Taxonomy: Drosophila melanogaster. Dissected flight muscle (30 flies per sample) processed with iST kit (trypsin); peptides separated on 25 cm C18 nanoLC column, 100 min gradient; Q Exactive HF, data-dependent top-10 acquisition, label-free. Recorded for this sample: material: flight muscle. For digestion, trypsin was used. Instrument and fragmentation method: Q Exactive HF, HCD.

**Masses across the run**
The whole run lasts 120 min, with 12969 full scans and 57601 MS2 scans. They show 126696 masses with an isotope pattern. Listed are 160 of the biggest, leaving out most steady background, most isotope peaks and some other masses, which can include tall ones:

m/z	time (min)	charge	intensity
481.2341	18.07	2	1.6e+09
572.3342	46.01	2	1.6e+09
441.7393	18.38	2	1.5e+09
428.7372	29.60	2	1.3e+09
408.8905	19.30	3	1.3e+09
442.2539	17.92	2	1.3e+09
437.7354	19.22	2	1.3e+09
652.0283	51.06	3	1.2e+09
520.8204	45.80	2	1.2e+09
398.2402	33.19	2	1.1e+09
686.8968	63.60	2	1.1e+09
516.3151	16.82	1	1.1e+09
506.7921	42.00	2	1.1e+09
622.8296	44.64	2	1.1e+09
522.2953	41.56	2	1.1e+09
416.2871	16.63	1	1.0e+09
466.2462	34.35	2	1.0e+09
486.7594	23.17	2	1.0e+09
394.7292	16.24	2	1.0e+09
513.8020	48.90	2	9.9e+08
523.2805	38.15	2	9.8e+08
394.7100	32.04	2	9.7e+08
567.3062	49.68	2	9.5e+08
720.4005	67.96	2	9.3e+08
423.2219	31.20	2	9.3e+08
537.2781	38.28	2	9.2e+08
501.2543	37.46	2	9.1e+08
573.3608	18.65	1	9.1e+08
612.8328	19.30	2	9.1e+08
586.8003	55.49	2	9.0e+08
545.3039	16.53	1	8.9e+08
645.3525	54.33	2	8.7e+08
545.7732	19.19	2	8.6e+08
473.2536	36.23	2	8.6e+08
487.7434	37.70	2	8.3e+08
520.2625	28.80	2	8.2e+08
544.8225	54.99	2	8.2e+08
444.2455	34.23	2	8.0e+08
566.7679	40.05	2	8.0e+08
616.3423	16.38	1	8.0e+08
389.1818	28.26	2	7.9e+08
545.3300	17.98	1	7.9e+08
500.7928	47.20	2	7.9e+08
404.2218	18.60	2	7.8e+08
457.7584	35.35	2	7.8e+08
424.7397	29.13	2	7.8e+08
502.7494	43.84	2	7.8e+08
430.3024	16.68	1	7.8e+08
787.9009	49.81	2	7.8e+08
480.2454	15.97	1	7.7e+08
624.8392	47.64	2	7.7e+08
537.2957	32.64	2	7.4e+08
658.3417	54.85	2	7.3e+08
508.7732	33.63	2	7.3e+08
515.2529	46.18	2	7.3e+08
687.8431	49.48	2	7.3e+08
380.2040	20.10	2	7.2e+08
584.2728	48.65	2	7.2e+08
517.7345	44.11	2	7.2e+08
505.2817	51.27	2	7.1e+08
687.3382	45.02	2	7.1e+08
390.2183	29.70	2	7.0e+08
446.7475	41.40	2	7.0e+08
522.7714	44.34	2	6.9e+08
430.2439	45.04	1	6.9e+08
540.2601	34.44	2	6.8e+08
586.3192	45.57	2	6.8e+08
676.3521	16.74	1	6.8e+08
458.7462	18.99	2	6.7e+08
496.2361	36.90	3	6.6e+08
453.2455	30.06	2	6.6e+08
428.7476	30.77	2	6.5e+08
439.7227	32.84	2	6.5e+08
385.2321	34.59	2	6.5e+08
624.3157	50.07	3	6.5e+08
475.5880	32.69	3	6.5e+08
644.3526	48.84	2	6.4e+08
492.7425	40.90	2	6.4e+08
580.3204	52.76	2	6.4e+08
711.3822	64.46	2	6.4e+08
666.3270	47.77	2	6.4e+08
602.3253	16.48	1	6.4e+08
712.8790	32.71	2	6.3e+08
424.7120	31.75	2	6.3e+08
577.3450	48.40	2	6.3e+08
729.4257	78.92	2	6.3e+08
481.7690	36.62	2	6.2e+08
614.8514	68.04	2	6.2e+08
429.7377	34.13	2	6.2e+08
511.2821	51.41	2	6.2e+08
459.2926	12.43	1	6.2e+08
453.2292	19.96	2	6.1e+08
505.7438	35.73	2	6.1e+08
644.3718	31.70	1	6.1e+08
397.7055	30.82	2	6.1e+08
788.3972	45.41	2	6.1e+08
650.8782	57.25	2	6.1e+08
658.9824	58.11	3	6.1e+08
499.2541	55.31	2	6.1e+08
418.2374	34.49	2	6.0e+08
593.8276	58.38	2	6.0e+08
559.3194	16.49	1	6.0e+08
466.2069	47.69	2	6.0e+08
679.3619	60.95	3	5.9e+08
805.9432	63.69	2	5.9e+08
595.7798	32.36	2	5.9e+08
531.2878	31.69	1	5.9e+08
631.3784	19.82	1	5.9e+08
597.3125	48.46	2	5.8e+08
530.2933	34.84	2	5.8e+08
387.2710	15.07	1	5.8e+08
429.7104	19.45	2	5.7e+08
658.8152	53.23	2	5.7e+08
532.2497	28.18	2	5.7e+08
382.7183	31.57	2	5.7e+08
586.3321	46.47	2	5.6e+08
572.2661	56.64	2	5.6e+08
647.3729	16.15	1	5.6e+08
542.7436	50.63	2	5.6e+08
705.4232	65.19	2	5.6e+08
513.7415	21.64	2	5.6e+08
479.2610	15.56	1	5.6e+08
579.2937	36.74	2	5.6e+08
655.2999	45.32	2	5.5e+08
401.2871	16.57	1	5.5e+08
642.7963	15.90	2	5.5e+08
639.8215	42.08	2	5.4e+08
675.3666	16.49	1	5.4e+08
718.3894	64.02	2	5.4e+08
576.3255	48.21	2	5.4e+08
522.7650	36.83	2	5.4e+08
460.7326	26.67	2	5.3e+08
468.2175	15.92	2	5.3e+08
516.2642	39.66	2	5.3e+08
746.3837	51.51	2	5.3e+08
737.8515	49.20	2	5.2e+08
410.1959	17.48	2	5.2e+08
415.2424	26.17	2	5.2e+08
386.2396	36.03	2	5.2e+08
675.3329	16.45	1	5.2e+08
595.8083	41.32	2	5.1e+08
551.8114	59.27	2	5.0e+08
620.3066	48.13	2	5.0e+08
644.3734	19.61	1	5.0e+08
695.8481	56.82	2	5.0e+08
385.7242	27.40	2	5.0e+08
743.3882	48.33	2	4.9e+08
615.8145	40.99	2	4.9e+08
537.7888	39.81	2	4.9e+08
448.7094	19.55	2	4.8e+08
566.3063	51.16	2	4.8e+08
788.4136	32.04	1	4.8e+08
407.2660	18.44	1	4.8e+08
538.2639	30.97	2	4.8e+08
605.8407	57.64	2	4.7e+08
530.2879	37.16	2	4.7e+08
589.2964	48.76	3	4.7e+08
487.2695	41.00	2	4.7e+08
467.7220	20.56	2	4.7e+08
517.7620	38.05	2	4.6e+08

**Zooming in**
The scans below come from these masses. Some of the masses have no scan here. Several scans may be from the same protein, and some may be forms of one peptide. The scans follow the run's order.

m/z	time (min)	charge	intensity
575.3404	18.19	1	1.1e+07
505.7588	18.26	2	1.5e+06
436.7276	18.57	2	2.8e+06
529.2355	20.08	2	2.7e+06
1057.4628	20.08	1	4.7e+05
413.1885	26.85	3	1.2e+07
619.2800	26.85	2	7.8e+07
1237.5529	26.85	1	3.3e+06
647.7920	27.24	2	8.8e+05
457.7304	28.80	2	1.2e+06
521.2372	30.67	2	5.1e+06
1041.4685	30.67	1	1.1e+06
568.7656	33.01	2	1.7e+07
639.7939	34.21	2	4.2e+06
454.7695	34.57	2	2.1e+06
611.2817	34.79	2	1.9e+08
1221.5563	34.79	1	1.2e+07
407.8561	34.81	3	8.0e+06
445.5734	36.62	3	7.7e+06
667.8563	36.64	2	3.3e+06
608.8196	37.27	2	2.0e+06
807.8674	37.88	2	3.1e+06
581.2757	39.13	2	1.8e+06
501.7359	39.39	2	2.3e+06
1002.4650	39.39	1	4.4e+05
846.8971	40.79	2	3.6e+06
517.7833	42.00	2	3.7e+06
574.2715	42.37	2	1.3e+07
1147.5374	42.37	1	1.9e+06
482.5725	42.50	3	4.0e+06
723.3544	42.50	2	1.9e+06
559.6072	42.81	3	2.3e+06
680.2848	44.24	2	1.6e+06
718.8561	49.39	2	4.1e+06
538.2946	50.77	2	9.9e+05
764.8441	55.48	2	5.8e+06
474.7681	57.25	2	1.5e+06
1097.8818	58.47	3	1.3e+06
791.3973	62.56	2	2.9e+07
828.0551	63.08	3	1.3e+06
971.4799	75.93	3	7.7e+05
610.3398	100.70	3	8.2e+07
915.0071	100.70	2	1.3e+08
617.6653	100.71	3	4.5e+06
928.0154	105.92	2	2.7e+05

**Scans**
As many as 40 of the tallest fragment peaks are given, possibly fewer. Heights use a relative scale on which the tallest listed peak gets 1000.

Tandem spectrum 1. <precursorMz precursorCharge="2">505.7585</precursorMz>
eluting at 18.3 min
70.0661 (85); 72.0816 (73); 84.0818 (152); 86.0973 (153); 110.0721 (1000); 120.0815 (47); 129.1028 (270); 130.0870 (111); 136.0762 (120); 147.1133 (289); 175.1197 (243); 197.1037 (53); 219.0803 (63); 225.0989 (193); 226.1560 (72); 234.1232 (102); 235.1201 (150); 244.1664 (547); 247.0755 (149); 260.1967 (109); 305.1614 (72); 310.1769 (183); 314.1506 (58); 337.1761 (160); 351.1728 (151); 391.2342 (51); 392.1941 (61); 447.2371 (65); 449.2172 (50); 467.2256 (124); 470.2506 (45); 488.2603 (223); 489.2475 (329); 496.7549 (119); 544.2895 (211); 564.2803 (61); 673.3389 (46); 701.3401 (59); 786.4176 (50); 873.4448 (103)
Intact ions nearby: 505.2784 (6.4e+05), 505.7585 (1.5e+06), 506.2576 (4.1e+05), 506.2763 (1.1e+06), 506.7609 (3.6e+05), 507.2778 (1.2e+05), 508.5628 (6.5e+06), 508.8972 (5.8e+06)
Leading candidate: HSIEPHYK, probability 99%
Marked peaks:
147.1133,y1
310.1769,y2
447.2371,y3
544.2895,y4
673.3389,y5
786.4176,y6
873.4448,y7
225.0989,b2
467.2256,b4
564.2803,b5
701.3401,b6
351.1728,b6++
129.1028,y1-H2O
130.0870,y1-NH3
449.2172,b4-H2O
197.1037,a2
496.7549,parent-H2O++
235.1201,internal PH
70.0661,immonium P
84.0818,immonium K-NH3
86.0973,immonium L/I
110.0721,immonium H
136.0762,immonium Y

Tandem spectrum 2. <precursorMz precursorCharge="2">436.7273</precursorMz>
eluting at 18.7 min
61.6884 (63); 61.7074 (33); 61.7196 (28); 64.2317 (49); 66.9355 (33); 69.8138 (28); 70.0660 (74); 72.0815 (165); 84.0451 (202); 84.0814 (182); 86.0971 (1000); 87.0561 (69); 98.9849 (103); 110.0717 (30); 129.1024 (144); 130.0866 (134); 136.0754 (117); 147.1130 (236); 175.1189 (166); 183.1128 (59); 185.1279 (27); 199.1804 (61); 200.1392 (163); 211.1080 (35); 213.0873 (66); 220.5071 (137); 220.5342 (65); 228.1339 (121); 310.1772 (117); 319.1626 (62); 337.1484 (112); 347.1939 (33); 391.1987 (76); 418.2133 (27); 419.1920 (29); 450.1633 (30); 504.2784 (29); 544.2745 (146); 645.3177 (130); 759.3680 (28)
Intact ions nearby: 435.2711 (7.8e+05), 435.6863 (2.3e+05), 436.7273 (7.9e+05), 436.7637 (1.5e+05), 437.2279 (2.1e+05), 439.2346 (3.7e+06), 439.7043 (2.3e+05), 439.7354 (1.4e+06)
Leading candidate: INTPQGDK, probability 99%
Marked peaks:
147.1130,y1
319.1626,y3
544.2745,y5
645.3177,y6
759.3680,y7
228.1339,b2
129.1024,y1-H2O
130.0866,y1-NH3
211.1080,b2-NH3
200.1392,a2
70.0660,immonium P
84.0451,immonium Q-NH3
84.0814,immonium K-NH3
86.0971,immonium L/I
87.0561,immonium N

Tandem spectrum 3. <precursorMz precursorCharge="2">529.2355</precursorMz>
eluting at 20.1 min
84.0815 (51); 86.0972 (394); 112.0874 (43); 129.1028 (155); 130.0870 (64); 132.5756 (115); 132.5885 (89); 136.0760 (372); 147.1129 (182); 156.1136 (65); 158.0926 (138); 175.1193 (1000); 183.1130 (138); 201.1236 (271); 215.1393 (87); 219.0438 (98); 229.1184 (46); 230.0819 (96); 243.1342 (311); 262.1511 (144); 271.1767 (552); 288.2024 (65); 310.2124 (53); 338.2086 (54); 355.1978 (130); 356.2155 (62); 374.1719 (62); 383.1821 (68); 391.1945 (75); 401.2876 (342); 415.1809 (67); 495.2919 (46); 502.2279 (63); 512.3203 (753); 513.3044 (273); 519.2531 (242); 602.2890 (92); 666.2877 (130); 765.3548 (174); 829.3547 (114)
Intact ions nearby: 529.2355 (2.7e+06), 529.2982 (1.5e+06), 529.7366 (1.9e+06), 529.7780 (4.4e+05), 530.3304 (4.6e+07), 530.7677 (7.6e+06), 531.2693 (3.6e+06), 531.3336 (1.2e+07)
Leading candidate: EVYM(ox)QESR, probability 99%
Marked peaks:
175.1193,y1
262.1511,y2
391.1945,y3
519.2531,y4
666.2877,y5
829.3547,y6
415.1809,y6++
229.1184,b2
158.0926,y1-NH3
502.2279,y4-NH3
602.2890,y5-CH4SO
765.3548,y6-CH4SO
383.1821,y6-CH4SO++
374.1719,b3-H2O
201.1236,a2
112.0874,immonium R-NH3
136.0760,immonium Y

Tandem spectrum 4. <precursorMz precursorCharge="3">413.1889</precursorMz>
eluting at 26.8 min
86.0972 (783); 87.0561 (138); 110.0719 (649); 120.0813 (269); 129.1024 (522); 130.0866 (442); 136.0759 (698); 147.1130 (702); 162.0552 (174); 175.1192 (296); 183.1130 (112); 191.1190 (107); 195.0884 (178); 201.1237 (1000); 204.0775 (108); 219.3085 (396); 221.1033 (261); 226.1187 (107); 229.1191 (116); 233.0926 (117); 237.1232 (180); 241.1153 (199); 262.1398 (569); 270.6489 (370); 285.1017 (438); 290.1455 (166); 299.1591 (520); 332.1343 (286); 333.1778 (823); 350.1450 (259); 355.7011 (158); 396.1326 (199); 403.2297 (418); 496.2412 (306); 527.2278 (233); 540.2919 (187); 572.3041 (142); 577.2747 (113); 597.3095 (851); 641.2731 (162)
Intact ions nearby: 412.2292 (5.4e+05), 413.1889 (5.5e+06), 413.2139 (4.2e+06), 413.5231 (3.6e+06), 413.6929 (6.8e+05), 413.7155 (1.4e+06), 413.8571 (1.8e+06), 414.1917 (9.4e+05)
Leading candidate: HM(ox)ELNTYADK, probability 99%
Marked peaks:
147.1130,y1
262.1398,y2
333.1778,y3
496.2412,y4
285.1017,b2
527.2278,b4
641.2731,b5
129.1024,y1-H2O
130.0866,y1-NH3
290.1455,y5-H2O++
221.1033,b2-CH4SO
350.1450,b3-CH4SO
396.1326,b3-H2O
577.2747,b5-CH4SO
86.0972,immonium L/I
87.0561,immonium N
110.0719,immonium H
136.0759,immonium Y

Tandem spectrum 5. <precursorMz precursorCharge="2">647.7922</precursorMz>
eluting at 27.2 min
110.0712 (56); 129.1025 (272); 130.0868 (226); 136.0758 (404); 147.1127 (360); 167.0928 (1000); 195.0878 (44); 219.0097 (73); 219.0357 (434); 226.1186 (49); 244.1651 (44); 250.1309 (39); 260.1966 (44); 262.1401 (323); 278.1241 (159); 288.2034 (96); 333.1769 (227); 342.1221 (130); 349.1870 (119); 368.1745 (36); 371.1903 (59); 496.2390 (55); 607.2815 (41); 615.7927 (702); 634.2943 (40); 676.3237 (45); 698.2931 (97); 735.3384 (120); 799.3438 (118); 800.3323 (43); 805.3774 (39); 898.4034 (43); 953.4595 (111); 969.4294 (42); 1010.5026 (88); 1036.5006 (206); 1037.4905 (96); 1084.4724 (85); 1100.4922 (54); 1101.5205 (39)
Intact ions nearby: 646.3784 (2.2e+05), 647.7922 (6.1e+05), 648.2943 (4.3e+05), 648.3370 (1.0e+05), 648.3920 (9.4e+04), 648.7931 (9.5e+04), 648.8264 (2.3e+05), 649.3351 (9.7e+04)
Relative to scan 4, this peptide measures about 57.02 Da heavier. Shared peaks include that scan's y1, y2, y3 and y4. Shifted by that mass: scan 4's b2 to 342.1221, b5 to 698.2931.
Leading candidate: H(cam)M(ox)ELNTYADK, probability 50% / (cam)-HM(ox)ELNTYADK, probability 40%
Too few site-determining ions to place the modification firmly.
Marked peaks (top candidate):
147.1127,y1
262.1401,y2
333.1769,y3
496.2390,y4
953.4595,y8
1100.4922,y9
342.1221,b2
698.2931,b5
799.3438,b6
129.1025,y1-H2O
130.0868,y1-NH3
1036.5006,y9-CH4SO
278.1241,b2-CH4SO
634.2943,b5-CH4SO
735.3384,b6-CH4SO
898.4034,b7-CH4SO
1084.4724,b9-CH4SO
167.0928,a1
615.7927,parent-CH4SO++
110.0712,immonium H
136.0758,immonium Y

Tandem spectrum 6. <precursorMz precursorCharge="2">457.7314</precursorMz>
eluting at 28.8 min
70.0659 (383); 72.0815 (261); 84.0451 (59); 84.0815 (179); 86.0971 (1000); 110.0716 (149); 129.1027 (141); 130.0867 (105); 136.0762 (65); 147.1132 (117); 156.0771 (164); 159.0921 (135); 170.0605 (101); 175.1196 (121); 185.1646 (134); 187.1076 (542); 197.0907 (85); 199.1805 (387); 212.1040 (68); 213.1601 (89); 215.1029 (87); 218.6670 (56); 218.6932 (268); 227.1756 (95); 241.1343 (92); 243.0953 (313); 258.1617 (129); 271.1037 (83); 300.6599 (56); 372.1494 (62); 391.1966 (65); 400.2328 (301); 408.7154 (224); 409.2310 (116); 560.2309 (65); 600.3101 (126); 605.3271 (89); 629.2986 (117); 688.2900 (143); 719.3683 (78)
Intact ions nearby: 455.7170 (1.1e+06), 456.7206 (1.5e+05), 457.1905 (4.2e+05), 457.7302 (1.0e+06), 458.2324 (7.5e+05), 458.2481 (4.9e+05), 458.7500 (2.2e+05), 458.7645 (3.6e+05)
Leading candidate: ILGATSTDH, probability 99%
Marked peaks:
156.0771,y1
271.1037,y2
372.1494,y3
560.2309,y5
688.2900,y7
227.1756,b2
199.1805,a2
86.0971,immonium L/I
110.0716,immonium H

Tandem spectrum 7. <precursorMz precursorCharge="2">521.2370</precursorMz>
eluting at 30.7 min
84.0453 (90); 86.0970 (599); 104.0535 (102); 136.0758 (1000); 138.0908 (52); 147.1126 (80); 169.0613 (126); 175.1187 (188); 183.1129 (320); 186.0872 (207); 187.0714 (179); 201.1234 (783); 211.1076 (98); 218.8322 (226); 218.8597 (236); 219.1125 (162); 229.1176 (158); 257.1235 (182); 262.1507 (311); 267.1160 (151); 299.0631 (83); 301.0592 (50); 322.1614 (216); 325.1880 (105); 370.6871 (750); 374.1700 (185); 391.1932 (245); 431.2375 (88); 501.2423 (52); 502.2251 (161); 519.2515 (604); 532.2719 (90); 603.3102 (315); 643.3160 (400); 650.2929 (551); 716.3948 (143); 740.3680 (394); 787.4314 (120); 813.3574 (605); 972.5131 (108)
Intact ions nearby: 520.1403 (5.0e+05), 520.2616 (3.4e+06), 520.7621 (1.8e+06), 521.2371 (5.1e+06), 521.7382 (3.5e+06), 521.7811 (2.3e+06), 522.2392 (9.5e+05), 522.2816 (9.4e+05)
Relative to scan 3, the neutral mass is about 16.00 Da lighter. Shared peaks include scan 3's b2, y1, y2, y3 and y4. Moved by the same mass: that scan's y5 to 650.2929, y6 to 813.3574.
Leading candidate: EVYMQESR, probability 99%
Marked peaks:
175.1187,y1
262.1507,y2
391.1932,y3
519.2515,y4
650.2929,y5
813.3574,y6
229.1176,b2
501.2423,y4-H2O
502.2251,y4-NH3
211.1076,b2-H2O
374.1700,b3-H2O
201.1234,a2
84.0453,immonium E-H2O
104.0535,immonium M
136.0758,immonium Y

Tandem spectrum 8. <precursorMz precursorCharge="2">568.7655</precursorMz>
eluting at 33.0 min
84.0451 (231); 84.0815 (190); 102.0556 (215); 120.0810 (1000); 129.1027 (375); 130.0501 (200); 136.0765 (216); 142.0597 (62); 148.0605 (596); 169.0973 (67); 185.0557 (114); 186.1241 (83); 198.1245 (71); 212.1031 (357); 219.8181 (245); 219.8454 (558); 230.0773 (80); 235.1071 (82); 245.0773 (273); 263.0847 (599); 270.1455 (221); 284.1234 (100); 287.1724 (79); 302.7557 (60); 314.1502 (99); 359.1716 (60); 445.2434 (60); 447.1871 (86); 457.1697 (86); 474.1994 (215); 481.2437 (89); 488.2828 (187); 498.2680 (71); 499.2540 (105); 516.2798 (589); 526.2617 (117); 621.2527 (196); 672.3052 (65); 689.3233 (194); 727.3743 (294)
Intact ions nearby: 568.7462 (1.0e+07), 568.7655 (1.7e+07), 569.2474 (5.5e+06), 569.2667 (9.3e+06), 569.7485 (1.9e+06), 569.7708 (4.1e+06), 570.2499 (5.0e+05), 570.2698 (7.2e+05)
Leading candidate: TK(cam)SAAPNFDE, probability 70%
Marked peaks:
148.0605,y1
263.0847,y2
621.2527,y5
287.1724,b2
445.2434,b4
516.2798,b5
727.3743,b7
130.0501,y1-H2O
245.0773,y2-H2O
270.1455,b2-NH3
498.2680,b5-H2O
499.2540,b5-NH3
488.2828,a5
169.0973,internal AP
212.1031,internal PN
359.1716,internal PNF
474.1994,internal PNFD
84.0451,immonium E-H2O
102.0556,immonium E
120.0810,immonium F

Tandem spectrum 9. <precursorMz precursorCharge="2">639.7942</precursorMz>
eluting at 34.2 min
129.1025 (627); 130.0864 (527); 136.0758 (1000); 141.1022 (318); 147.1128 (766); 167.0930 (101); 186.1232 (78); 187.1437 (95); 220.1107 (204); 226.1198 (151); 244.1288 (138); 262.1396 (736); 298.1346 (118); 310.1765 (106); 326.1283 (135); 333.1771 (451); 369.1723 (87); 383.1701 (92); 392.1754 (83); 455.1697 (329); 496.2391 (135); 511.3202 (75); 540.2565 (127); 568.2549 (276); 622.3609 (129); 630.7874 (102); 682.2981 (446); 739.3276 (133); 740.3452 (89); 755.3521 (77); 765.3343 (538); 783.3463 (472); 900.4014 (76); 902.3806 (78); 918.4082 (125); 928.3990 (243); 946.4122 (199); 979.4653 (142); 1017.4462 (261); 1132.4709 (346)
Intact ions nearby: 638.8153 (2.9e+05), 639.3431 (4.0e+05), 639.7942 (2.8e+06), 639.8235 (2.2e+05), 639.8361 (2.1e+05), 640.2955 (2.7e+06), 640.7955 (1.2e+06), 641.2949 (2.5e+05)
Compared with scan 4, this peptide measures about 41.03 Da heavier. Shared peaks include that scan's y1, y2, y3 and y4. Shifted by that mass: that scan's b2 to 326.1283, b4 to 568.2549, b5 to 682.2981.
Leading candidate: H(cam)MELNTYADK, probability 60% / HM(cam)ELNTYADK, probability 5% / (cam)-HMELNTYADK, probability 5%
Too few site-determining ions to place the modification firmly.
Marked peaks (top candidate):
147.1128,y1
262.1396,y2
333.1771,y3
496.2391,y4
326.1283,b2
455.1697,b3
568.2549,b4
682.2981,b5
783.3463,b6
392.1754,b6++
946.4122,b7
1017.4462,b8
1132.4709,b9
129.1025,y1-H2O
130.0864,y1-NH3
244.1288,y2-H2O
765.3343,b6-H2O
383.1701,b6-H2O++
928.3990,b7-H2O
167.0930,a1
298.1346,a2
540.2565,a4
755.3521,a6
918.4082,a7
630.7874,parent-H2O++
136.0758,immonium Y

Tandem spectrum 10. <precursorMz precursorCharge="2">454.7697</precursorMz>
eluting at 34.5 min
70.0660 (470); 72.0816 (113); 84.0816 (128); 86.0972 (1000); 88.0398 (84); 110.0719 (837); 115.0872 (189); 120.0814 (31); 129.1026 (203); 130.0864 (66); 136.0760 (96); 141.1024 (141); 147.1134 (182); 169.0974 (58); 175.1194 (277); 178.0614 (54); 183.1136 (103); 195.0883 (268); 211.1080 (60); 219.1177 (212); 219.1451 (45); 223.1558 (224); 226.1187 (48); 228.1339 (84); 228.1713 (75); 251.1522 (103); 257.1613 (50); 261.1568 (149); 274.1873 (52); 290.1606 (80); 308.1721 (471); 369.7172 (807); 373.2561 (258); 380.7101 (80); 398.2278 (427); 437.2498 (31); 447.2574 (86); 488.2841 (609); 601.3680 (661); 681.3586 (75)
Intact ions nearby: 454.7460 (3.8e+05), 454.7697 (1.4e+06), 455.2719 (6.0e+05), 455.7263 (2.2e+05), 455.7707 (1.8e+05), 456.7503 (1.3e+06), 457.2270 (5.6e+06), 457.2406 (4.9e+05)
Leading candidate: LGHIDVVR, probability 99%
Marked peaks:
175.1194,y1
274.1873,y2
373.2561,y3
488.2841,y4
601.3680,y5
369.7172,y6++
398.2278,y7++
308.1721,b3
257.1613,y2-NH3
290.1606,b3-H2O
195.0883,internal GH
223.1558,internal HI-CO
251.1522,internal HI
72.0816,immonium V
86.0972,immonium L/I
88.0398,immonium D
110.0719,immonium H

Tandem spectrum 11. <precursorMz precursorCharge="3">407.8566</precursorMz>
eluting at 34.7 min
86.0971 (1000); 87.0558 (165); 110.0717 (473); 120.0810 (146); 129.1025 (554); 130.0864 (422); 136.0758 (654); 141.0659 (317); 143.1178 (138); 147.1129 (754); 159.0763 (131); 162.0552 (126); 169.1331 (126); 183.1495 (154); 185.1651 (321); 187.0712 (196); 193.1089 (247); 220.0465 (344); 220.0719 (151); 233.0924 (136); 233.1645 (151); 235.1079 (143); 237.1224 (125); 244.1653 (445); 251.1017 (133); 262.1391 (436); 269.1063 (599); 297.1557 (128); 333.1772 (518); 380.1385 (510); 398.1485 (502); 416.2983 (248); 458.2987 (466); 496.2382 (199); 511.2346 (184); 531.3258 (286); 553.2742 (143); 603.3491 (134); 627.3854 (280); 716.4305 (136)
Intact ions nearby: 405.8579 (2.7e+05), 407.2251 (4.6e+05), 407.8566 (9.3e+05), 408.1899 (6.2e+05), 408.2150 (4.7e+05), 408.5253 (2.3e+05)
Against scan 4, the neutral mass is about 16.00 Da lighter. Recurring here: scan 4's y1, y2, y3 and y4. Moved by the same mass: scan 4's b2 to 269.1063, b4 to 511.2346.
Leading candidate: HMELNTYADK, probability 99%
Marked peaks:
147.1129,y1
262.1391,y2
333.1772,y3
496.2382,y4
269.1063,b2
398.1485,b3
511.2346,b4
129.1025,y1-H2O
130.0864,y1-NH3
380.1385,b3-H2O
159.0763,internal AD-CO
187.0712,internal AD
235.1079,internal YA
86.0971,immonium L/I
87.0558,immonium N
110.0717,immonium H
136.0758,immonium Y

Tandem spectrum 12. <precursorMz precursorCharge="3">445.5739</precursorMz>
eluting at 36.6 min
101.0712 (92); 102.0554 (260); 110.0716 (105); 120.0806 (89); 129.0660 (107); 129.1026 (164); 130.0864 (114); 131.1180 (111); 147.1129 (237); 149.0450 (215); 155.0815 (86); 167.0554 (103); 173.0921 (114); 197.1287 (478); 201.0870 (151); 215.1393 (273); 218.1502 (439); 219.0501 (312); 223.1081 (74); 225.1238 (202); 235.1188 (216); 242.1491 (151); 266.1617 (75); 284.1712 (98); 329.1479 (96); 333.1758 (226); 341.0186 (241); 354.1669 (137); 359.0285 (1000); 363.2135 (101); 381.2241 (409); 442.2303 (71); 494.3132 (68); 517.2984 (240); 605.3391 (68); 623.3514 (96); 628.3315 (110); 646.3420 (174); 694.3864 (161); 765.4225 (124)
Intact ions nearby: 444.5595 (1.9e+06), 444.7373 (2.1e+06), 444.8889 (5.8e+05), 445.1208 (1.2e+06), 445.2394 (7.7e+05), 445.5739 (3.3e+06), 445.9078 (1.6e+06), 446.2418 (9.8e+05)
Leading candidate: LQAEQAAELPHK, probability 99%
Marked peaks:
147.1129,y1
284.1712,y2
381.2241,y3
494.3132,y4
623.3514,y5
694.3864,y6
765.4225,y7
242.1491,b2
442.2303,b4
129.1026,y1-H2O
130.0864,y1-NH3
266.1617,y2-H2O
363.2135,y3-H2O
605.3391,y5-H2O
225.1238,b2-NH3
329.1479,internal QAE
101.0712,immonium Q
102.0554,immonium E
110.0716,immonium H

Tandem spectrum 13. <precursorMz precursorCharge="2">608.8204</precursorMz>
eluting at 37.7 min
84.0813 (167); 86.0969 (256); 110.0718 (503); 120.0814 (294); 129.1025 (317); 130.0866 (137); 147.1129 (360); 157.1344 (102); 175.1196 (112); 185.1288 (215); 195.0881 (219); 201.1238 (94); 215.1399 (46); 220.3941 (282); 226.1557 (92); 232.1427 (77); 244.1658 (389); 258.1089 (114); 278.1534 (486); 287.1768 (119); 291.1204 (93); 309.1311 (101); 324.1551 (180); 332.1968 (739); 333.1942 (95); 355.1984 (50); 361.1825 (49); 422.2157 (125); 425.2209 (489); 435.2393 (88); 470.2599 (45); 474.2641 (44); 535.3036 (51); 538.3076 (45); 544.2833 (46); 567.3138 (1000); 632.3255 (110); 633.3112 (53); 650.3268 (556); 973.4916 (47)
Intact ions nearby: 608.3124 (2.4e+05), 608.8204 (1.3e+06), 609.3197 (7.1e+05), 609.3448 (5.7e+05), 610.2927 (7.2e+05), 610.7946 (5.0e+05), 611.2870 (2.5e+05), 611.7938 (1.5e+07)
Leading candidate: HGNLIDPPEPK, probability 99%
Marked peaks:
147.1129,y1
244.1658,y2
470.2599,y4
567.3138,y5
195.0881,b2
309.1311,b3
422.2157,b4
535.3036,b5
650.3268,b6
129.1025,y1-H2O
130.0866,y1-NH3
226.1557,y2-H2O
355.1984,y3-H2O
291.1204,b3-H2O
324.1551,internal PPE
84.0813,immonium K-NH3
86.0969,immonium L/I
110.0718,immonium H

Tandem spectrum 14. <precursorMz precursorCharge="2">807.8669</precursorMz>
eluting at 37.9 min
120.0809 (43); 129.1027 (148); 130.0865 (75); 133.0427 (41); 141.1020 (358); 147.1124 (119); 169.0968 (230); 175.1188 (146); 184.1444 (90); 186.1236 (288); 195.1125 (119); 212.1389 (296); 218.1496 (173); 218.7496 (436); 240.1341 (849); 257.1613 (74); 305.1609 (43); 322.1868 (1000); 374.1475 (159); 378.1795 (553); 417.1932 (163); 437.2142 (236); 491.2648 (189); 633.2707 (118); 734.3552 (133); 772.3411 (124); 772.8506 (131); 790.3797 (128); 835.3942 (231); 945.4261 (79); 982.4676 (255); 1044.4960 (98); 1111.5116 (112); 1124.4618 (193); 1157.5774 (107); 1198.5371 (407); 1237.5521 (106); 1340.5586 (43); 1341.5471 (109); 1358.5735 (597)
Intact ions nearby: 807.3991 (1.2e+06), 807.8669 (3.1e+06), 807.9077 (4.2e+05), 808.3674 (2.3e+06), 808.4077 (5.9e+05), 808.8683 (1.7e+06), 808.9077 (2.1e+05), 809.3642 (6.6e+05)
Leading candidate: AK(cam)C(cam)SEFTNEIC(cam)AK, probability 70%
Marked peaks:
147.1124,y1
218.1496,y2
378.1795,y3
491.2648,y4
734.3552,y6
835.3942,y7
982.4676,y8
1111.5116,y9
1198.5371,y10
1358.5735,y11
772.3411,y12++
257.1613,b2
417.1932,b3
633.2707,b5
1124.4618,b9
1237.5521,b10
129.1027,y1-H2O
130.0865,y1-NH3
1340.5586,y11-H2O
1341.5471,y11-NH3
240.1341,b2-NH3
120.0809,immonium F
133.0427,immonium C(cam)

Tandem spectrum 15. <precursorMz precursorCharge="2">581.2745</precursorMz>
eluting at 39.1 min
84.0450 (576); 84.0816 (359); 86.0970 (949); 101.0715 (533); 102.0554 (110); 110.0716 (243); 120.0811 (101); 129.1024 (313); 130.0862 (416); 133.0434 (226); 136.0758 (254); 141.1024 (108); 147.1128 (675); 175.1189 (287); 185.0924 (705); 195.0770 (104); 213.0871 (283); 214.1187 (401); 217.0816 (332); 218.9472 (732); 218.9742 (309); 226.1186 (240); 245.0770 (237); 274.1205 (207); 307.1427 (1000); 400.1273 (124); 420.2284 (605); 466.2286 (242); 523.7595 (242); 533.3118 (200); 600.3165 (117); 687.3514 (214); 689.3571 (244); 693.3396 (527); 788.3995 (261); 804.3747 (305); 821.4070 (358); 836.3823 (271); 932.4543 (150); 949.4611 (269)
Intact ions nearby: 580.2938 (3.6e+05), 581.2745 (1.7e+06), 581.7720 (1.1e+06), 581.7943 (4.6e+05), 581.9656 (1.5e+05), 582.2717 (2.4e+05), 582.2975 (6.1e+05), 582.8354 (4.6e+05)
Leading candidate: DPQQC(cam)ILC(cam)K, probability 99%
Marked peaks:
147.1128,y1
307.1427,y2
420.2284,y3
533.3118,y4
693.3396,y5
821.4070,y6
949.4611,y7
523.7595,y8++
213.0871,b2
129.1024,y1-H2O
130.0862,y1-NH3
804.3747,y6-NH3
195.0770,b2-H2O
185.0924,a2
226.1186,internal PQ
274.1205,internal C(cam)I
84.0450,immonium Q-NH3
84.0816,immonium K-NH3
86.0970,immonium L/I
101.0715,immonium Q
133.0434,immonium C(cam)

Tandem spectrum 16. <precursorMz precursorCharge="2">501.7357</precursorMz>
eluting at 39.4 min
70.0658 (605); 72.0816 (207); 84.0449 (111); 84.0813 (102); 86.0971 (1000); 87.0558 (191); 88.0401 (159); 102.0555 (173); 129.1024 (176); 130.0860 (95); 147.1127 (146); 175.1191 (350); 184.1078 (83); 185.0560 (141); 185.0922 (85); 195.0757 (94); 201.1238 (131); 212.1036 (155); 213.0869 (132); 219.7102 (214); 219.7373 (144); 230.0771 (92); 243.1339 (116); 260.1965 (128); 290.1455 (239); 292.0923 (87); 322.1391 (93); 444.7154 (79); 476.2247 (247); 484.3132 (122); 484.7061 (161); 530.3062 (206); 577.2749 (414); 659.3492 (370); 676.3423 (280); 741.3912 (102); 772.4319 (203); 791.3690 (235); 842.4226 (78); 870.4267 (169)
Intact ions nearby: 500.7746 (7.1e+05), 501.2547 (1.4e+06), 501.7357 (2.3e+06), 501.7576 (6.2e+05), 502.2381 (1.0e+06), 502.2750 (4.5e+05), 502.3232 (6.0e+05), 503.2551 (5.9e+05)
Leading candidate: NPDVTWN(deam)R, probability 99%
Marked peaks:
175.1191,y1
290.1455,y2
476.2247,y3
577.2749,y4
676.3423,y5
791.3690,y6
444.7154,y7++
212.1036,b2
195.0757,b2-NH3
87.0558,a1
184.1078,a2
185.0922,internal PD-CO
201.1238,internal VT
213.0869,internal PD
70.0658,immonium P
72.0816,immonium V
88.0401,immonium D

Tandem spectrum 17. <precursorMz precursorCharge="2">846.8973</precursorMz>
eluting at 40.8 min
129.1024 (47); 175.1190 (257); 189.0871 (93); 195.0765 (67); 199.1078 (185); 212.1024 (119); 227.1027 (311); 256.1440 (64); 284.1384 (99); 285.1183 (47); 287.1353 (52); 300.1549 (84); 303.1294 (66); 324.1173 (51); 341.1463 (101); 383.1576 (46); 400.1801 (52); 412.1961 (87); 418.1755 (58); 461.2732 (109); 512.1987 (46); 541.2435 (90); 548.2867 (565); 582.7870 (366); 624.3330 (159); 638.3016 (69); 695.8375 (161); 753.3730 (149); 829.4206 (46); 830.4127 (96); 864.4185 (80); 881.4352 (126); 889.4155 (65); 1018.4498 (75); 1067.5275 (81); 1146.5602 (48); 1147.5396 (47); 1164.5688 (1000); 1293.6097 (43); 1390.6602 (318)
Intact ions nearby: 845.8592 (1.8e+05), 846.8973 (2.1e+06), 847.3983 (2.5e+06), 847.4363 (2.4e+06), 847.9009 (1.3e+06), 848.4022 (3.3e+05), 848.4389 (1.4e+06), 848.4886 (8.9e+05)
Leading candidate: TSNPEPWQEYK(cam)EK, probability 65% / TSNPEPWQEYKE(cam)K, probability 10%
Too few site-determining ions to place the modification firmly.
Marked peaks (top candidate):
461.2732,y3
624.3330,y4
753.3730,y5
881.4352,y6
1164.5688,y8
582.7870,y8++
1293.6097,y9
1390.6602,y10
695.8375,y10++
189.0871,b2
303.1294,b3
400.1801,b4
129.1024,y1-H2O
864.4185,y6-NH3
1146.5602,y8-H2O
1147.5396,y8-NH3
638.3016,y9-H2O++
285.1183,b3-H2O
383.1576,b4-NH3
512.1987,b5-NH3
199.1078,internal PE-CO
212.1024,internal NP
227.1027,internal PE
256.1440,internal PW-CO
284.1384,internal PW
341.1463,internal NPE
412.1961,internal PWQ
541.2435,internal EPWQ
889.4155,internal PWQEYK(cam)

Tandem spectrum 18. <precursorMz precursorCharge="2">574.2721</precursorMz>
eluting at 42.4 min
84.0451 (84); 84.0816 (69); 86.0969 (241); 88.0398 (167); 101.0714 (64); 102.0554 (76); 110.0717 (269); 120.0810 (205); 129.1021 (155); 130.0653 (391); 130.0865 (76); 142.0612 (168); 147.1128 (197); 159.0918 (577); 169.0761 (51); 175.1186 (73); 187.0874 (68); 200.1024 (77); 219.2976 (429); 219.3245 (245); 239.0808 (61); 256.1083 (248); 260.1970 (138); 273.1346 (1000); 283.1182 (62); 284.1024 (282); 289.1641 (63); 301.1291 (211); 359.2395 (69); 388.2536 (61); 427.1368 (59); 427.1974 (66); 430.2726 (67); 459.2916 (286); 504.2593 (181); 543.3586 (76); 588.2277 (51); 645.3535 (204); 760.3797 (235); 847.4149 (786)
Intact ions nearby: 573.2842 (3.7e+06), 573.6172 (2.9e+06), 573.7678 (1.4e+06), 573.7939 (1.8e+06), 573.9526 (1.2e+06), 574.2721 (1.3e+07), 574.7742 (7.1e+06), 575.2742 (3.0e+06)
Leading candidate: NWSDADAQLK, probability 99%
Marked peaks:
147.1128,y1
260.1970,y2
388.2536,y3
459.2916,y4
645.3535,y6
760.3797,y7
847.4149,y8
301.1291,b2
129.1021,y1-H2O
130.0865,y1-NH3
283.1182,b2-H2O
284.1024,b2-NH3
273.1346,a2
200.1024,internal AQ
84.0451,immonium Q-NH3
84.0816,immonium K-NH3
86.0969,immonium L/I
88.0398,immonium D
101.0714,immonium Q
159.0918,immonium W

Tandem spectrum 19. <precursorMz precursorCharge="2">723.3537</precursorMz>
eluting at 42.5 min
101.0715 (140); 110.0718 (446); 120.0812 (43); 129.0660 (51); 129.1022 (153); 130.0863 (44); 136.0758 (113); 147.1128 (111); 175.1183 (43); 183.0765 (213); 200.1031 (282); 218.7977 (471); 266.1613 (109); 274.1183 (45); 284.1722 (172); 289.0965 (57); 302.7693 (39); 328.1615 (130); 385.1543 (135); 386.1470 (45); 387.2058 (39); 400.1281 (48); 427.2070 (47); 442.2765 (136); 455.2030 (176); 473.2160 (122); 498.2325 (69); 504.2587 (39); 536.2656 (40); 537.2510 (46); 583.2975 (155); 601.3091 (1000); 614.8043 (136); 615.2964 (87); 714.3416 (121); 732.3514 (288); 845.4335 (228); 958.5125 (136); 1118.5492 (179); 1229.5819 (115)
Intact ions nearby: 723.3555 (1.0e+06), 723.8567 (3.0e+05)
Leading candidate: AQQC(cam)LLMPGYHK, probability 99%
Marked peaks:
147.1128,y1
284.1722,y2
504.2587,y4
601.3091,y5
732.3514,y6
845.4335,y7
958.5125,y8
1118.5492,y9
200.1031,b2
328.1615,b3
129.1022,y1-H2O
130.0863,y1-NH3
266.1613,y2-H2O
1229.5819,y10-NH3
615.2964,y10-NH3++
183.0765,b2-NH3
289.0965,internal QC(cam)
387.2058,internal C(cam)LL
455.2030,internal PGYH
101.0715,immonium Q
110.0718,immonium H
136.0758,immonium Y

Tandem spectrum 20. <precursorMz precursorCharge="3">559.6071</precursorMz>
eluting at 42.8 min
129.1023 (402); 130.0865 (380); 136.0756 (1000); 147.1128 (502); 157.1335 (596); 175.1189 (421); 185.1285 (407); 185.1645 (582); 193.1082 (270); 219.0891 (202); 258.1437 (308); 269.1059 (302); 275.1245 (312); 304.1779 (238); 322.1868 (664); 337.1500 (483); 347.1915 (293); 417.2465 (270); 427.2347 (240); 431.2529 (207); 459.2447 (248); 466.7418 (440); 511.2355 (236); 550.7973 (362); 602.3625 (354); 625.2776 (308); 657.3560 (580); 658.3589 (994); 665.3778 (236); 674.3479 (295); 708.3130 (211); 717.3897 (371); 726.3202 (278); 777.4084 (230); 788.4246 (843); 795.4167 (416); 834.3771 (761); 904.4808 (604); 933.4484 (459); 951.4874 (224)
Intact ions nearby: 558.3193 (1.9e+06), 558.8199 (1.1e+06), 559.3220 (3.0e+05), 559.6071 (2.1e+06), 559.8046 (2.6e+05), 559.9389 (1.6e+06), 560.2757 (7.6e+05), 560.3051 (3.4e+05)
Against scan 11, this peptide measures about 455.25 Da heavier. Recurring here: scan 11's b2 and b4. Moved by the same mass: that scan's y1 to 602.3625 (y4 here), y2 to 717.3897 (y5 here), y3 to 788.4246 (y6 here), y4 to 951.4874 (y7 here).
Leading candidate: HMELNTYADK(cam)IER, probability 75%
Marked peaks:
175.1189,y1
417.2465,y3
602.3625,y4
717.3897,y5
788.4246,y6
951.4874,y7
269.1059,b2
511.2355,b4
625.2776,b5
726.3202,b6
708.3130,b6-H2O
136.0756,immonium Y

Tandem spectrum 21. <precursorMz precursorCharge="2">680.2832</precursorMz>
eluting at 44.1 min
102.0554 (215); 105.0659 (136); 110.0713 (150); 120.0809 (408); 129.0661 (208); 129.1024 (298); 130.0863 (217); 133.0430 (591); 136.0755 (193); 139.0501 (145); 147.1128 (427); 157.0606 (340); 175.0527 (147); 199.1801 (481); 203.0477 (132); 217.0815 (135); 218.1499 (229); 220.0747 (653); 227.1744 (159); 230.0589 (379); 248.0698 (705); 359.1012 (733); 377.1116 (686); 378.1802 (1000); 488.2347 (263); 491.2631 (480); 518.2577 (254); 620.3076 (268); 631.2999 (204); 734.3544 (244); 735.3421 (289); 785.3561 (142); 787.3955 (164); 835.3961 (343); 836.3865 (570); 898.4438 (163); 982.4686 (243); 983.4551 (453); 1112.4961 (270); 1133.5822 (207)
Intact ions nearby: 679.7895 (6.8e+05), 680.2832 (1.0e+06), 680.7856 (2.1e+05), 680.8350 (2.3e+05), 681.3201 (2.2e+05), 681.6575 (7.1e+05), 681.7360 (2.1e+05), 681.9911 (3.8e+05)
Leading candidate: C(cam)SEFTN(deam)EIC(cam)AK, probability 95%
Marked peaks:
147.1128,y1
218.1499,y2
378.1802,y3
491.2631,y4
620.3076,y5
735.3421,y6
836.3865,y7
983.4551,y8
1112.4961,y9
248.0698,b2
377.1116,b3
129.1024,y1-H2O
130.0863,y1-NH3
230.0589,b2-H2O
359.1012,b3-H2O
133.0430,a1
220.0747,a2
217.0815,internal SE
102.0554,immonium E
120.0809,immonium F

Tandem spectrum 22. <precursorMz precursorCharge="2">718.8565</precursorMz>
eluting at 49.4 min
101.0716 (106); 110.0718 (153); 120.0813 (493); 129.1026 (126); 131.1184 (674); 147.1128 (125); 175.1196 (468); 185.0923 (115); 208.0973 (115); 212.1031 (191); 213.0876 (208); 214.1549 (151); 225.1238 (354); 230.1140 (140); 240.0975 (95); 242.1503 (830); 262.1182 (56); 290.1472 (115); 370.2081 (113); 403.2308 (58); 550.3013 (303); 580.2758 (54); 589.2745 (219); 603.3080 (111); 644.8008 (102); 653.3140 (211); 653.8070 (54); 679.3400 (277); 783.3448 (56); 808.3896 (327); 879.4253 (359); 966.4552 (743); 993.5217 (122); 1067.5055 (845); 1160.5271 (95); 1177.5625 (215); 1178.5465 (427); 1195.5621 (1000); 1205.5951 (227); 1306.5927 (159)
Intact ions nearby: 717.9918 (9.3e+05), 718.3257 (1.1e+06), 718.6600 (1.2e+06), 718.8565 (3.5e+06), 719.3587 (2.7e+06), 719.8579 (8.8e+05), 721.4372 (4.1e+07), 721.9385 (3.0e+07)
Leading candidate: LQQTSAEEFLDR, probability 99%
Marked peaks:
175.1196,y1
290.1472,y2
403.2308,y3
550.3013,y4
679.3400,y5
808.3896,y6
879.4253,y7
966.4552,y8
1067.5055,y9
1195.5621,y10
242.1503,b2
370.2081,b3
1177.5625,y10-H2O
1178.5465,y10-NH3
589.2745,y10-H2O++
1306.5927,y11-NH3
653.3140,y11-H2O++
653.8070,y11-NH3++
225.1238,b2-NH3
214.1549,a2
212.1031,internal QT-H2O
230.1140,internal QT
101.0716,immonium Q
120.0813,immonium F

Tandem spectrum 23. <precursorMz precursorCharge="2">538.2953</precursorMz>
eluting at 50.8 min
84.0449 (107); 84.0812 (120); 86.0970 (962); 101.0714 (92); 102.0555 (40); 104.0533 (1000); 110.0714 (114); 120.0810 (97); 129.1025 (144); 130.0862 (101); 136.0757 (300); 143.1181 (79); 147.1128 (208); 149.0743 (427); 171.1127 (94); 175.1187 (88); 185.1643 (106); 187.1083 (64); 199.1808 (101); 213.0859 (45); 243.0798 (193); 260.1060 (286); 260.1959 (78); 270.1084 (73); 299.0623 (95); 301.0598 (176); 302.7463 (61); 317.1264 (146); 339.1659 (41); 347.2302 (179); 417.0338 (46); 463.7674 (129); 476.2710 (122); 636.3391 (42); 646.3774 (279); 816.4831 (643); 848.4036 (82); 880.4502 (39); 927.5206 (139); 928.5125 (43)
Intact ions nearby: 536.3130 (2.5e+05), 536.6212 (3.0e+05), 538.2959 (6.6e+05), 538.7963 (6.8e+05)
Leading candidate: MQGLGLQ(deam)SLK, probability 99%
Marked peaks:
147.1128,y1
260.1959,y2
347.2302,y3
476.2710,y4
646.3774,y6
816.4831,y8
260.1060,b2
317.1264,b3
129.1025,y1-H2O
130.0862,y1-NH3
927.5206,y9-NH3
463.7674,y9-H2O++
243.0798,b2-NH3
143.1181,internal GL-CO
171.1127,internal GL
84.0449,immonium Q-NH3
84.0812,immonium K-NH3
86.0970,immonium L/I
101.0714,immonium Q
104.0533,immonium M

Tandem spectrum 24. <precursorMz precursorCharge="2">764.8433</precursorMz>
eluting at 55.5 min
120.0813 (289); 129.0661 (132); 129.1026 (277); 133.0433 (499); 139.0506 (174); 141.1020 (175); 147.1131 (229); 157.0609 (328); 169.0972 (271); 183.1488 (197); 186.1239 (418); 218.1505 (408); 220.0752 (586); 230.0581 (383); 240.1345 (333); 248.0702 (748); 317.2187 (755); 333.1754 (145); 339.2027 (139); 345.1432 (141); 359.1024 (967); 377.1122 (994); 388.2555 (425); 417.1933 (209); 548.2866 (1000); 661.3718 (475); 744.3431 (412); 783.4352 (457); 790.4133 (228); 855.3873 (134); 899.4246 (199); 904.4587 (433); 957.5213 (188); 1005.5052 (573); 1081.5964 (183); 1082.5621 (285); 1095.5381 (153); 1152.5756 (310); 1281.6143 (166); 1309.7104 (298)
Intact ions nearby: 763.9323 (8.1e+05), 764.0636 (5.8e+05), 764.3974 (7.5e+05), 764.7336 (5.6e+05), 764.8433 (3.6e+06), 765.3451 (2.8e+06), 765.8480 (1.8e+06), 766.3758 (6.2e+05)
Relative to scan 21, the neutral mass is about 169.12 Da heavier. The peaks in common include that scan's b2 and b3. Moved by the same mass: that scan's y6 to 904.4587 (y7 here), y7 to 1005.5052 (y8 here), y8 to 1152.5756 (y9 here), y9 to 1281.6143 (y10 here).
Leading candidate: C(cam)SEFTNEIC(cam)AK(cam)L, probability 75%
Marked peaks:
317.2187,y2
388.2555,y3
548.2866,y4
661.3718,y5
790.4133,y6
904.4587,y7
1005.5052,y8
1152.5756,y9
1281.6143,y10
248.0702,b2
377.1122,b3
230.0581,b2-H2O
359.1024,b3-H2O
133.0433,a1
220.0752,a2
345.1432,internal TNE
417.1933,internal C(cam)AK(cam)
120.0813,immonium F

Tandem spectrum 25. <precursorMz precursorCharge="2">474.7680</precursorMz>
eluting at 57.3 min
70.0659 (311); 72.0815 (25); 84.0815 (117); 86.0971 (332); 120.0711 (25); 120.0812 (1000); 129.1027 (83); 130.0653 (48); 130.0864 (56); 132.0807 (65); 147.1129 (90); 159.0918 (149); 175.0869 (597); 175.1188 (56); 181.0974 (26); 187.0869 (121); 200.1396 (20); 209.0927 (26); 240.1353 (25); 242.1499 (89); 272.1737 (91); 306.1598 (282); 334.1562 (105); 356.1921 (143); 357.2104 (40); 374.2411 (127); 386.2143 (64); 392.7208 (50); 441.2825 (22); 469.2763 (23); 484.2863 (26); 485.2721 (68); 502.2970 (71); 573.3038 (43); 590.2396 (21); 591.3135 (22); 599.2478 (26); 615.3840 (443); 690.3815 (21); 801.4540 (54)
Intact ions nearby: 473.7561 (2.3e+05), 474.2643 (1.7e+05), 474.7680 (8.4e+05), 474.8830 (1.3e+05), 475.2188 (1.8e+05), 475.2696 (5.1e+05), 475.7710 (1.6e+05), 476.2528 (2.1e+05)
Leading candidate: FWLQNLK, probability 99%
Marked peaks:
147.1129,y1
374.2411,y3
502.2970,y4
615.3840,y5
801.4540,y6
334.1562,b2
129.1027,y1-H2O
130.0864,y1-NH3
357.2104,y3-NH3
484.2863,y4-H2O
485.2721,y4-NH3
392.7208,y6-NH3++
306.1598,a2
242.1499,internal LQ
356.1921,internal LQN
469.2763,internal LQNL
84.0815,immonium K-NH3
86.0971,immonium L/I
120.0812,immonium F
159.0918,immonium W

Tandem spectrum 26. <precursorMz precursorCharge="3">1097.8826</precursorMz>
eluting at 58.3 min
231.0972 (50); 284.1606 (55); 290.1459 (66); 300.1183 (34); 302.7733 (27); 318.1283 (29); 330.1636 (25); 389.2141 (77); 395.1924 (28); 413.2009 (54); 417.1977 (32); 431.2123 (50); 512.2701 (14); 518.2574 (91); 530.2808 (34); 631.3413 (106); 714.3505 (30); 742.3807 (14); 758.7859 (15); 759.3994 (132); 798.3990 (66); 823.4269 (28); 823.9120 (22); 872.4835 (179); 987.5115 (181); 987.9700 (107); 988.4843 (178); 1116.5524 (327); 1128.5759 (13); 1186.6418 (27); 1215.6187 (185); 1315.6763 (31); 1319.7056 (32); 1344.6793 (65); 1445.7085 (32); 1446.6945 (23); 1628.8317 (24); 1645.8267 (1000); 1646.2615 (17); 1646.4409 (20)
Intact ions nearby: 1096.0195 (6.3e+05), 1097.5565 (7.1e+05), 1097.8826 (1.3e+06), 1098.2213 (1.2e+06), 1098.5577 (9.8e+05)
Leading candidate: unknown

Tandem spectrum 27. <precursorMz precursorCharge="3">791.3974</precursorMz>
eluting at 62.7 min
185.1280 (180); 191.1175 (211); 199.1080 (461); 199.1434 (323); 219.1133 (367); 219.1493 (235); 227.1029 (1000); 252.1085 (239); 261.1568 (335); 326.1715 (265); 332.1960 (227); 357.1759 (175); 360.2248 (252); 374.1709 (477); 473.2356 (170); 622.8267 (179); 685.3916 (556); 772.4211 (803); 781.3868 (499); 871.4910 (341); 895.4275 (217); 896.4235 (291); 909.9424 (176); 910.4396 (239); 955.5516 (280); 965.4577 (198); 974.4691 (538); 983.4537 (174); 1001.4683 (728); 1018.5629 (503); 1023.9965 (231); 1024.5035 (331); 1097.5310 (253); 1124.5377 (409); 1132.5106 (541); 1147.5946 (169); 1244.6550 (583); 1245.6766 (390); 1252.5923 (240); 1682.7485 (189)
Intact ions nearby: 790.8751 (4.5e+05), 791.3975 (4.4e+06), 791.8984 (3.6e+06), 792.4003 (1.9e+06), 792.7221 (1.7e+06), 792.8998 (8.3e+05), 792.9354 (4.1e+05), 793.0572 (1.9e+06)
Leading candidate: no peptide assigned

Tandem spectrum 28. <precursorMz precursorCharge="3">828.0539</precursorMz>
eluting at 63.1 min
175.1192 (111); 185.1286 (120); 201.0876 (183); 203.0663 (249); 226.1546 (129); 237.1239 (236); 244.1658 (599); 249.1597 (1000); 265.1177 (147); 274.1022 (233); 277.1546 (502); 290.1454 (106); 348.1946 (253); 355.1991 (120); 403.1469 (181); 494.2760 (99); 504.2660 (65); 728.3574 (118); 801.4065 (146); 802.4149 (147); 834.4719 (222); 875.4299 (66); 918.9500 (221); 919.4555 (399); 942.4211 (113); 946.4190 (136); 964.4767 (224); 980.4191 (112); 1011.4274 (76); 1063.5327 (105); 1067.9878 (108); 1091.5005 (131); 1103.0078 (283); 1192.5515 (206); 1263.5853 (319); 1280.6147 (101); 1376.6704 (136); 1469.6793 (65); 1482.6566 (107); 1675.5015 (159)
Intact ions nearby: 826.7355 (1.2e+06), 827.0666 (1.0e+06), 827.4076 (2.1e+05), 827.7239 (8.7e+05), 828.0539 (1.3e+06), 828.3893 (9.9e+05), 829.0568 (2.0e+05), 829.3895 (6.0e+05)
Leading candidate: YLALESMC(cam)HLATSEFSHEEVK at M+1, probability 99%
Marked peaks:
504.2660,y4
728.3574,y6
875.4299,y7
1091.5005,y9
1192.5515,y10
1263.5853,y11
1376.6704,y12
946.4190,y16++
1103.0078,y19++
277.1546,b2
348.1946,b3
249.1597,a2
185.1286,internal LA

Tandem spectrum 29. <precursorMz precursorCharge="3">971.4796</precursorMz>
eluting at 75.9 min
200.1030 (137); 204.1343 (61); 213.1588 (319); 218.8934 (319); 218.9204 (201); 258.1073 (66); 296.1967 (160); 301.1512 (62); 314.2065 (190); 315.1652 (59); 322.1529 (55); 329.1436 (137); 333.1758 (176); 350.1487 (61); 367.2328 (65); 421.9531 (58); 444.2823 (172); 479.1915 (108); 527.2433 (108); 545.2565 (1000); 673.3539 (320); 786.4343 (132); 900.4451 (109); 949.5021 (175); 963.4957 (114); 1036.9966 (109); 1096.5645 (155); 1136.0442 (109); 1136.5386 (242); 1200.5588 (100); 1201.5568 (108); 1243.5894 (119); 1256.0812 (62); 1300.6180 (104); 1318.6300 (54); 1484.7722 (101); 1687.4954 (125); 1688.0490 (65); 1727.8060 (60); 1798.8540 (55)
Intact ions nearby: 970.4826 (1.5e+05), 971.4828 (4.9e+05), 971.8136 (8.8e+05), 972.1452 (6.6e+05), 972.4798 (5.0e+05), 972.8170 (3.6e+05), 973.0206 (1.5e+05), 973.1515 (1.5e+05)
Leading candidate: VLTAQEAQC(cam)LANELQM(ox)FYLKPDEGK, probability 99%
Marked peaks:
204.1343,y2
333.1758,y3
545.2565,y5
673.3539,y6
786.4343,y7
949.5021,y8
1096.5645,y9
1243.5894,y10
1727.8060,y14
1798.8540,y15
1136.0442,y19++
1200.5588,y20++
213.1588,b2
314.2065,b3
315.1652,y3-H2O
527.2433,y5-H2O
1256.0812,y21-NH3++
296.1967,b3-H2O
367.2328,b4-H2O
200.1030,internal AQ
258.1073,internal QE
301.1512,internal TAQ
329.1436,internal AQE
1136.5386,y19++ 13C

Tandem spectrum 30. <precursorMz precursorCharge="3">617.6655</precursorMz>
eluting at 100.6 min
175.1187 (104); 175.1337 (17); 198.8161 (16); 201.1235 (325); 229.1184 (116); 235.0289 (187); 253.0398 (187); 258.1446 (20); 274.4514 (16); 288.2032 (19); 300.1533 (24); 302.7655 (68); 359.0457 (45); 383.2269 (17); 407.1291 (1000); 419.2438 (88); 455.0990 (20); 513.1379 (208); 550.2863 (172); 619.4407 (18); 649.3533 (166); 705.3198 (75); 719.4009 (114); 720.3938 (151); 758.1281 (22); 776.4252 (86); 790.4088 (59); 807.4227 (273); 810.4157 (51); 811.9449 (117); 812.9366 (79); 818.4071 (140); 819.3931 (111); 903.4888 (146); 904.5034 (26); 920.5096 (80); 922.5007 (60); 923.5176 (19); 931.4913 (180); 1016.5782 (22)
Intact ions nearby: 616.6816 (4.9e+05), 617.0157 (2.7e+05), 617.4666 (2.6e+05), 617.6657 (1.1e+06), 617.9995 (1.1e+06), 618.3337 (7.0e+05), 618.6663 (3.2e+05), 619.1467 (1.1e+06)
Leading candidate: not identified

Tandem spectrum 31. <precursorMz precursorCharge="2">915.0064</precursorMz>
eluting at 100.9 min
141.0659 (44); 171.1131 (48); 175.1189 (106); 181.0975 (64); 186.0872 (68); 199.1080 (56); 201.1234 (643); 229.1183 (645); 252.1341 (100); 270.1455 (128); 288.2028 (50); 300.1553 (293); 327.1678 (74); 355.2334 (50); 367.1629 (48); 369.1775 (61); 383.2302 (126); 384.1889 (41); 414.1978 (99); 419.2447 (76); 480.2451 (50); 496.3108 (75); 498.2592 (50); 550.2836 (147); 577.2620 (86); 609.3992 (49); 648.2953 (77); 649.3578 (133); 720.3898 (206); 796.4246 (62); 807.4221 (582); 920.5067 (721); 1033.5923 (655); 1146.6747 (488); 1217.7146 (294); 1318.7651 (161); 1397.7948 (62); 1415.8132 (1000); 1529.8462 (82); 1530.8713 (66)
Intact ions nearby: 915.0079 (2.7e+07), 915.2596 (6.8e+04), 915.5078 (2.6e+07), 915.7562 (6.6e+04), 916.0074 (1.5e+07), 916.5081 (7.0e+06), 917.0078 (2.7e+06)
Leading candidate: DLANPTALLLSAVMMLR, probability 99%
Marked peaks:
175.1189,y1
288.2028,y2
419.2447,y3
550.2836,y4
649.3578,y5
720.3898,y6
807.4221,y7
920.5067,y8
1033.5923,y9
1146.6747,y10
1217.7146,y11
1318.7651,y12
1415.8132,y13
1529.8462,y14
229.1183,b2
300.1553,b3
414.1978,b4
796.4246,b8
1397.7948,y13-H2O
201.1234,a2
171.1131,internal AV
181.0975,internal PT-H2O
186.0872,internal AN
199.1080,internal PT
252.1341,internal PTA-H2O
270.1455,internal PTA
383.2302,internal PTAL
384.1889,internal ANPT
496.3108,internal PTALL
609.3992,internal PTALLL

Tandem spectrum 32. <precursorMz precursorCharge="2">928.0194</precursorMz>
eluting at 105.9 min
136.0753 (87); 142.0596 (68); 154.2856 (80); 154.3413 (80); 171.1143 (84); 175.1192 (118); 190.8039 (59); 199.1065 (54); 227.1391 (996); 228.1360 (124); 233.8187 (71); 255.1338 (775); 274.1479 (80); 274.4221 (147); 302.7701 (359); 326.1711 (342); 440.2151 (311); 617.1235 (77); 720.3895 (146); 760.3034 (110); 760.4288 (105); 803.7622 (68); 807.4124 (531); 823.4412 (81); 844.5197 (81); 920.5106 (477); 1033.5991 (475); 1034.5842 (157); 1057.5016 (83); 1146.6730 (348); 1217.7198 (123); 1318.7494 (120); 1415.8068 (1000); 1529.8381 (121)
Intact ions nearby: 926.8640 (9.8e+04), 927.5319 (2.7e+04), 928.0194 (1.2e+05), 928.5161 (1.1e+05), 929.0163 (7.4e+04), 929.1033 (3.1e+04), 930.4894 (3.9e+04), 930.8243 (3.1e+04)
Compared with scan 31, the neutral mass is about 26.03 Da heavier. The peaks in common include that scan's y7, y8, y9, y10, y11, y12, y13 and y14. Shifted by that mass: that scan's b4 to 440.2151.
Leading candidate: (+26)-DLANPTALLLSAVMMLR, probability 75%
Marked peaks:
175.1192,y1
720.3895,y6
807.4124,y7
920.5106,y8
1033.5991,y9
1146.6730,y10
1217.7198,y11
1318.7494,y12
1415.8068,y13
1529.8381,y14
255.1338,b2
326.1711,b3
440.2151,b4
227.1391,a2
171.1143,internal AV
199.1065,internal PT

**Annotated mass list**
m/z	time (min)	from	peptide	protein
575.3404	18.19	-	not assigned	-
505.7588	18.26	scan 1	HSIEPHYK	mRpS18C
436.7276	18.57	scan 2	INTPQGDK	TFAM
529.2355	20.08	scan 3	EVYM(ox)QESR	TFAM
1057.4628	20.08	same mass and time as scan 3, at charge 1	EVYM(ox)QESR	TFAM
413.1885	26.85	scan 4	HM(ox)ELNTYADK	Idh3a
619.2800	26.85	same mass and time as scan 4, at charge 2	HM(ox)ELNTYADK	Idh3a
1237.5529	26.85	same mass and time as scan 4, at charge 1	HM(ox)ELNTYADK	Idh3a
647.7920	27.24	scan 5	H(cam)M(ox)ELNTYADK (site uncertain)	Idh3a
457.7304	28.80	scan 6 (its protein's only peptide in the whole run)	ILGATSTDH	CG4743 (rests on one peptide)
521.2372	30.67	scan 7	EVYMQESR	TFAM
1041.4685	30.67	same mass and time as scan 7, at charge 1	EVYMQESR	TFAM
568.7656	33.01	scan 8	TK(cam)SAAPNFDE (uncertain)	ND-MLRQ, if the peptide is right
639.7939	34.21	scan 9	H(cam)MELNTYADK (uncertain)	Idh3a, if the peptide is right
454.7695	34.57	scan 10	LGHIDVVR	TFAM
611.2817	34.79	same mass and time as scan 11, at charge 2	HMELNTYADK	Idh3a
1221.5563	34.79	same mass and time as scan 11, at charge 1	HMELNTYADK	Idh3a
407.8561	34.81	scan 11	HMELNTYADK	Idh3a
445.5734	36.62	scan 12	LQAEQAAELPHK	anon2A5
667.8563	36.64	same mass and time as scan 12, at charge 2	LQAEQAAELPHK	anon2A5
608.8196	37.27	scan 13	HGNLIDPPEPK	TFAM
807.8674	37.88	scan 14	AK(cam)C(cam)SEFTNEIC(cam)AK (uncertain)	Idh3a, if the peptide is right
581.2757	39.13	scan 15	DPQQC(cam)ILC(cam)K	mRpS18C
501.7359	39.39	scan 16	NPDVTWN(deam)R	ND-MLRQ
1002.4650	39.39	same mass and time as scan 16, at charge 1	NPDVTWN(deam)R	ND-MLRQ
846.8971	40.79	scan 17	TSNPEPWQEYK(cam)EK (uncertain)	ND-MLRQ, if the peptide is right
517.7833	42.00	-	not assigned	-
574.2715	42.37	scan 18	NWSDADAQLK	TFAM
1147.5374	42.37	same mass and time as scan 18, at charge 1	NWSDADAQLK	TFAM
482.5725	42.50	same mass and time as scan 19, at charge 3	AQQC(cam)LLMPGYHK	mRpS18C
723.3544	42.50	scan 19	AQQC(cam)LLMPGYHK	mRpS18C
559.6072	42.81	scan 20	HMELNTYADK(cam)IER (uncertain)	Idh3a, if the peptide is right
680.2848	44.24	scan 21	C(cam)SEFTN(deam)EIC(cam)AK	Idh3a
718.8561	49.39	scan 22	LQQTSAEEFLDR	anon2A5
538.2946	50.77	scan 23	MQGLGLQ(deam)SLK	ND-MLRQ
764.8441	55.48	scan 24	C(cam)SEFTNEIC(cam)AK(cam)L (uncertain)	Idh3a, if the peptide is right
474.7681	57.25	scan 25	FWLQNLK	nSyb
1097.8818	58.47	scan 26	not assigned	-
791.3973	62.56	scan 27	not assigned	-
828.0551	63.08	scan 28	YLALESMC(cam)HLATSEFSHEEVK at M+1	AP-2alpha
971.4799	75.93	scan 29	VLTAQEAQC(cam)LANELQM(ox)FYLKPDEGK	anon2A5
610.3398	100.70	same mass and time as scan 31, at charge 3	DLANPTALLLSAVMMLR	Idh3a
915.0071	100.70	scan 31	DLANPTALLLSAVMMLR	Idh3a
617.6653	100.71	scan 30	not assigned	-
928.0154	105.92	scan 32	(+26)-DLANPTALLLSAVMMLR (uncertain)	Idh3a, if the peptide is right

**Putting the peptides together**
- Scans 1, 15 and 19: 3 peptides of GEO10172p1 (mRpS18C, Q9VA81). These scans cover residues 52-68 and 107-118 of its 140 residues.
- Scans 2, 3, 7, 10, 13 and 18: 5 peptides of Mitochondrial transcription factor A, isoform B (TFAM, Q86BR8). These scans cover residues 115-124, 199-206, 229-236 and 256-274 of its 284 residues.
- Scans 4, 5, 11, 21 and 31: 3 peptides of Probable isocitrate dehydrogenase [NAD] subunit alpha, mitochondrial (Idh3a, Q9VWH4). These scans cover residues 315-341 and 366-376 of its 377 residues. Scans 9, 14, 20, 24 and 32 may belong here too.
- Scans 12, 22 and 29: 3 peptides of RE28913p (anon2A5, Q9VES8). These scans cover residues 55-66, 94-105 and 225-249 of its 278 residues.
- Scans 16 and 23: 2 peptides of GEO09626p1 (ND-MLRQ, Q8SYJ2). These scans cover residues 1-10 and 40-47 of its 83 residues. Scans 8 and 17 may belong here too.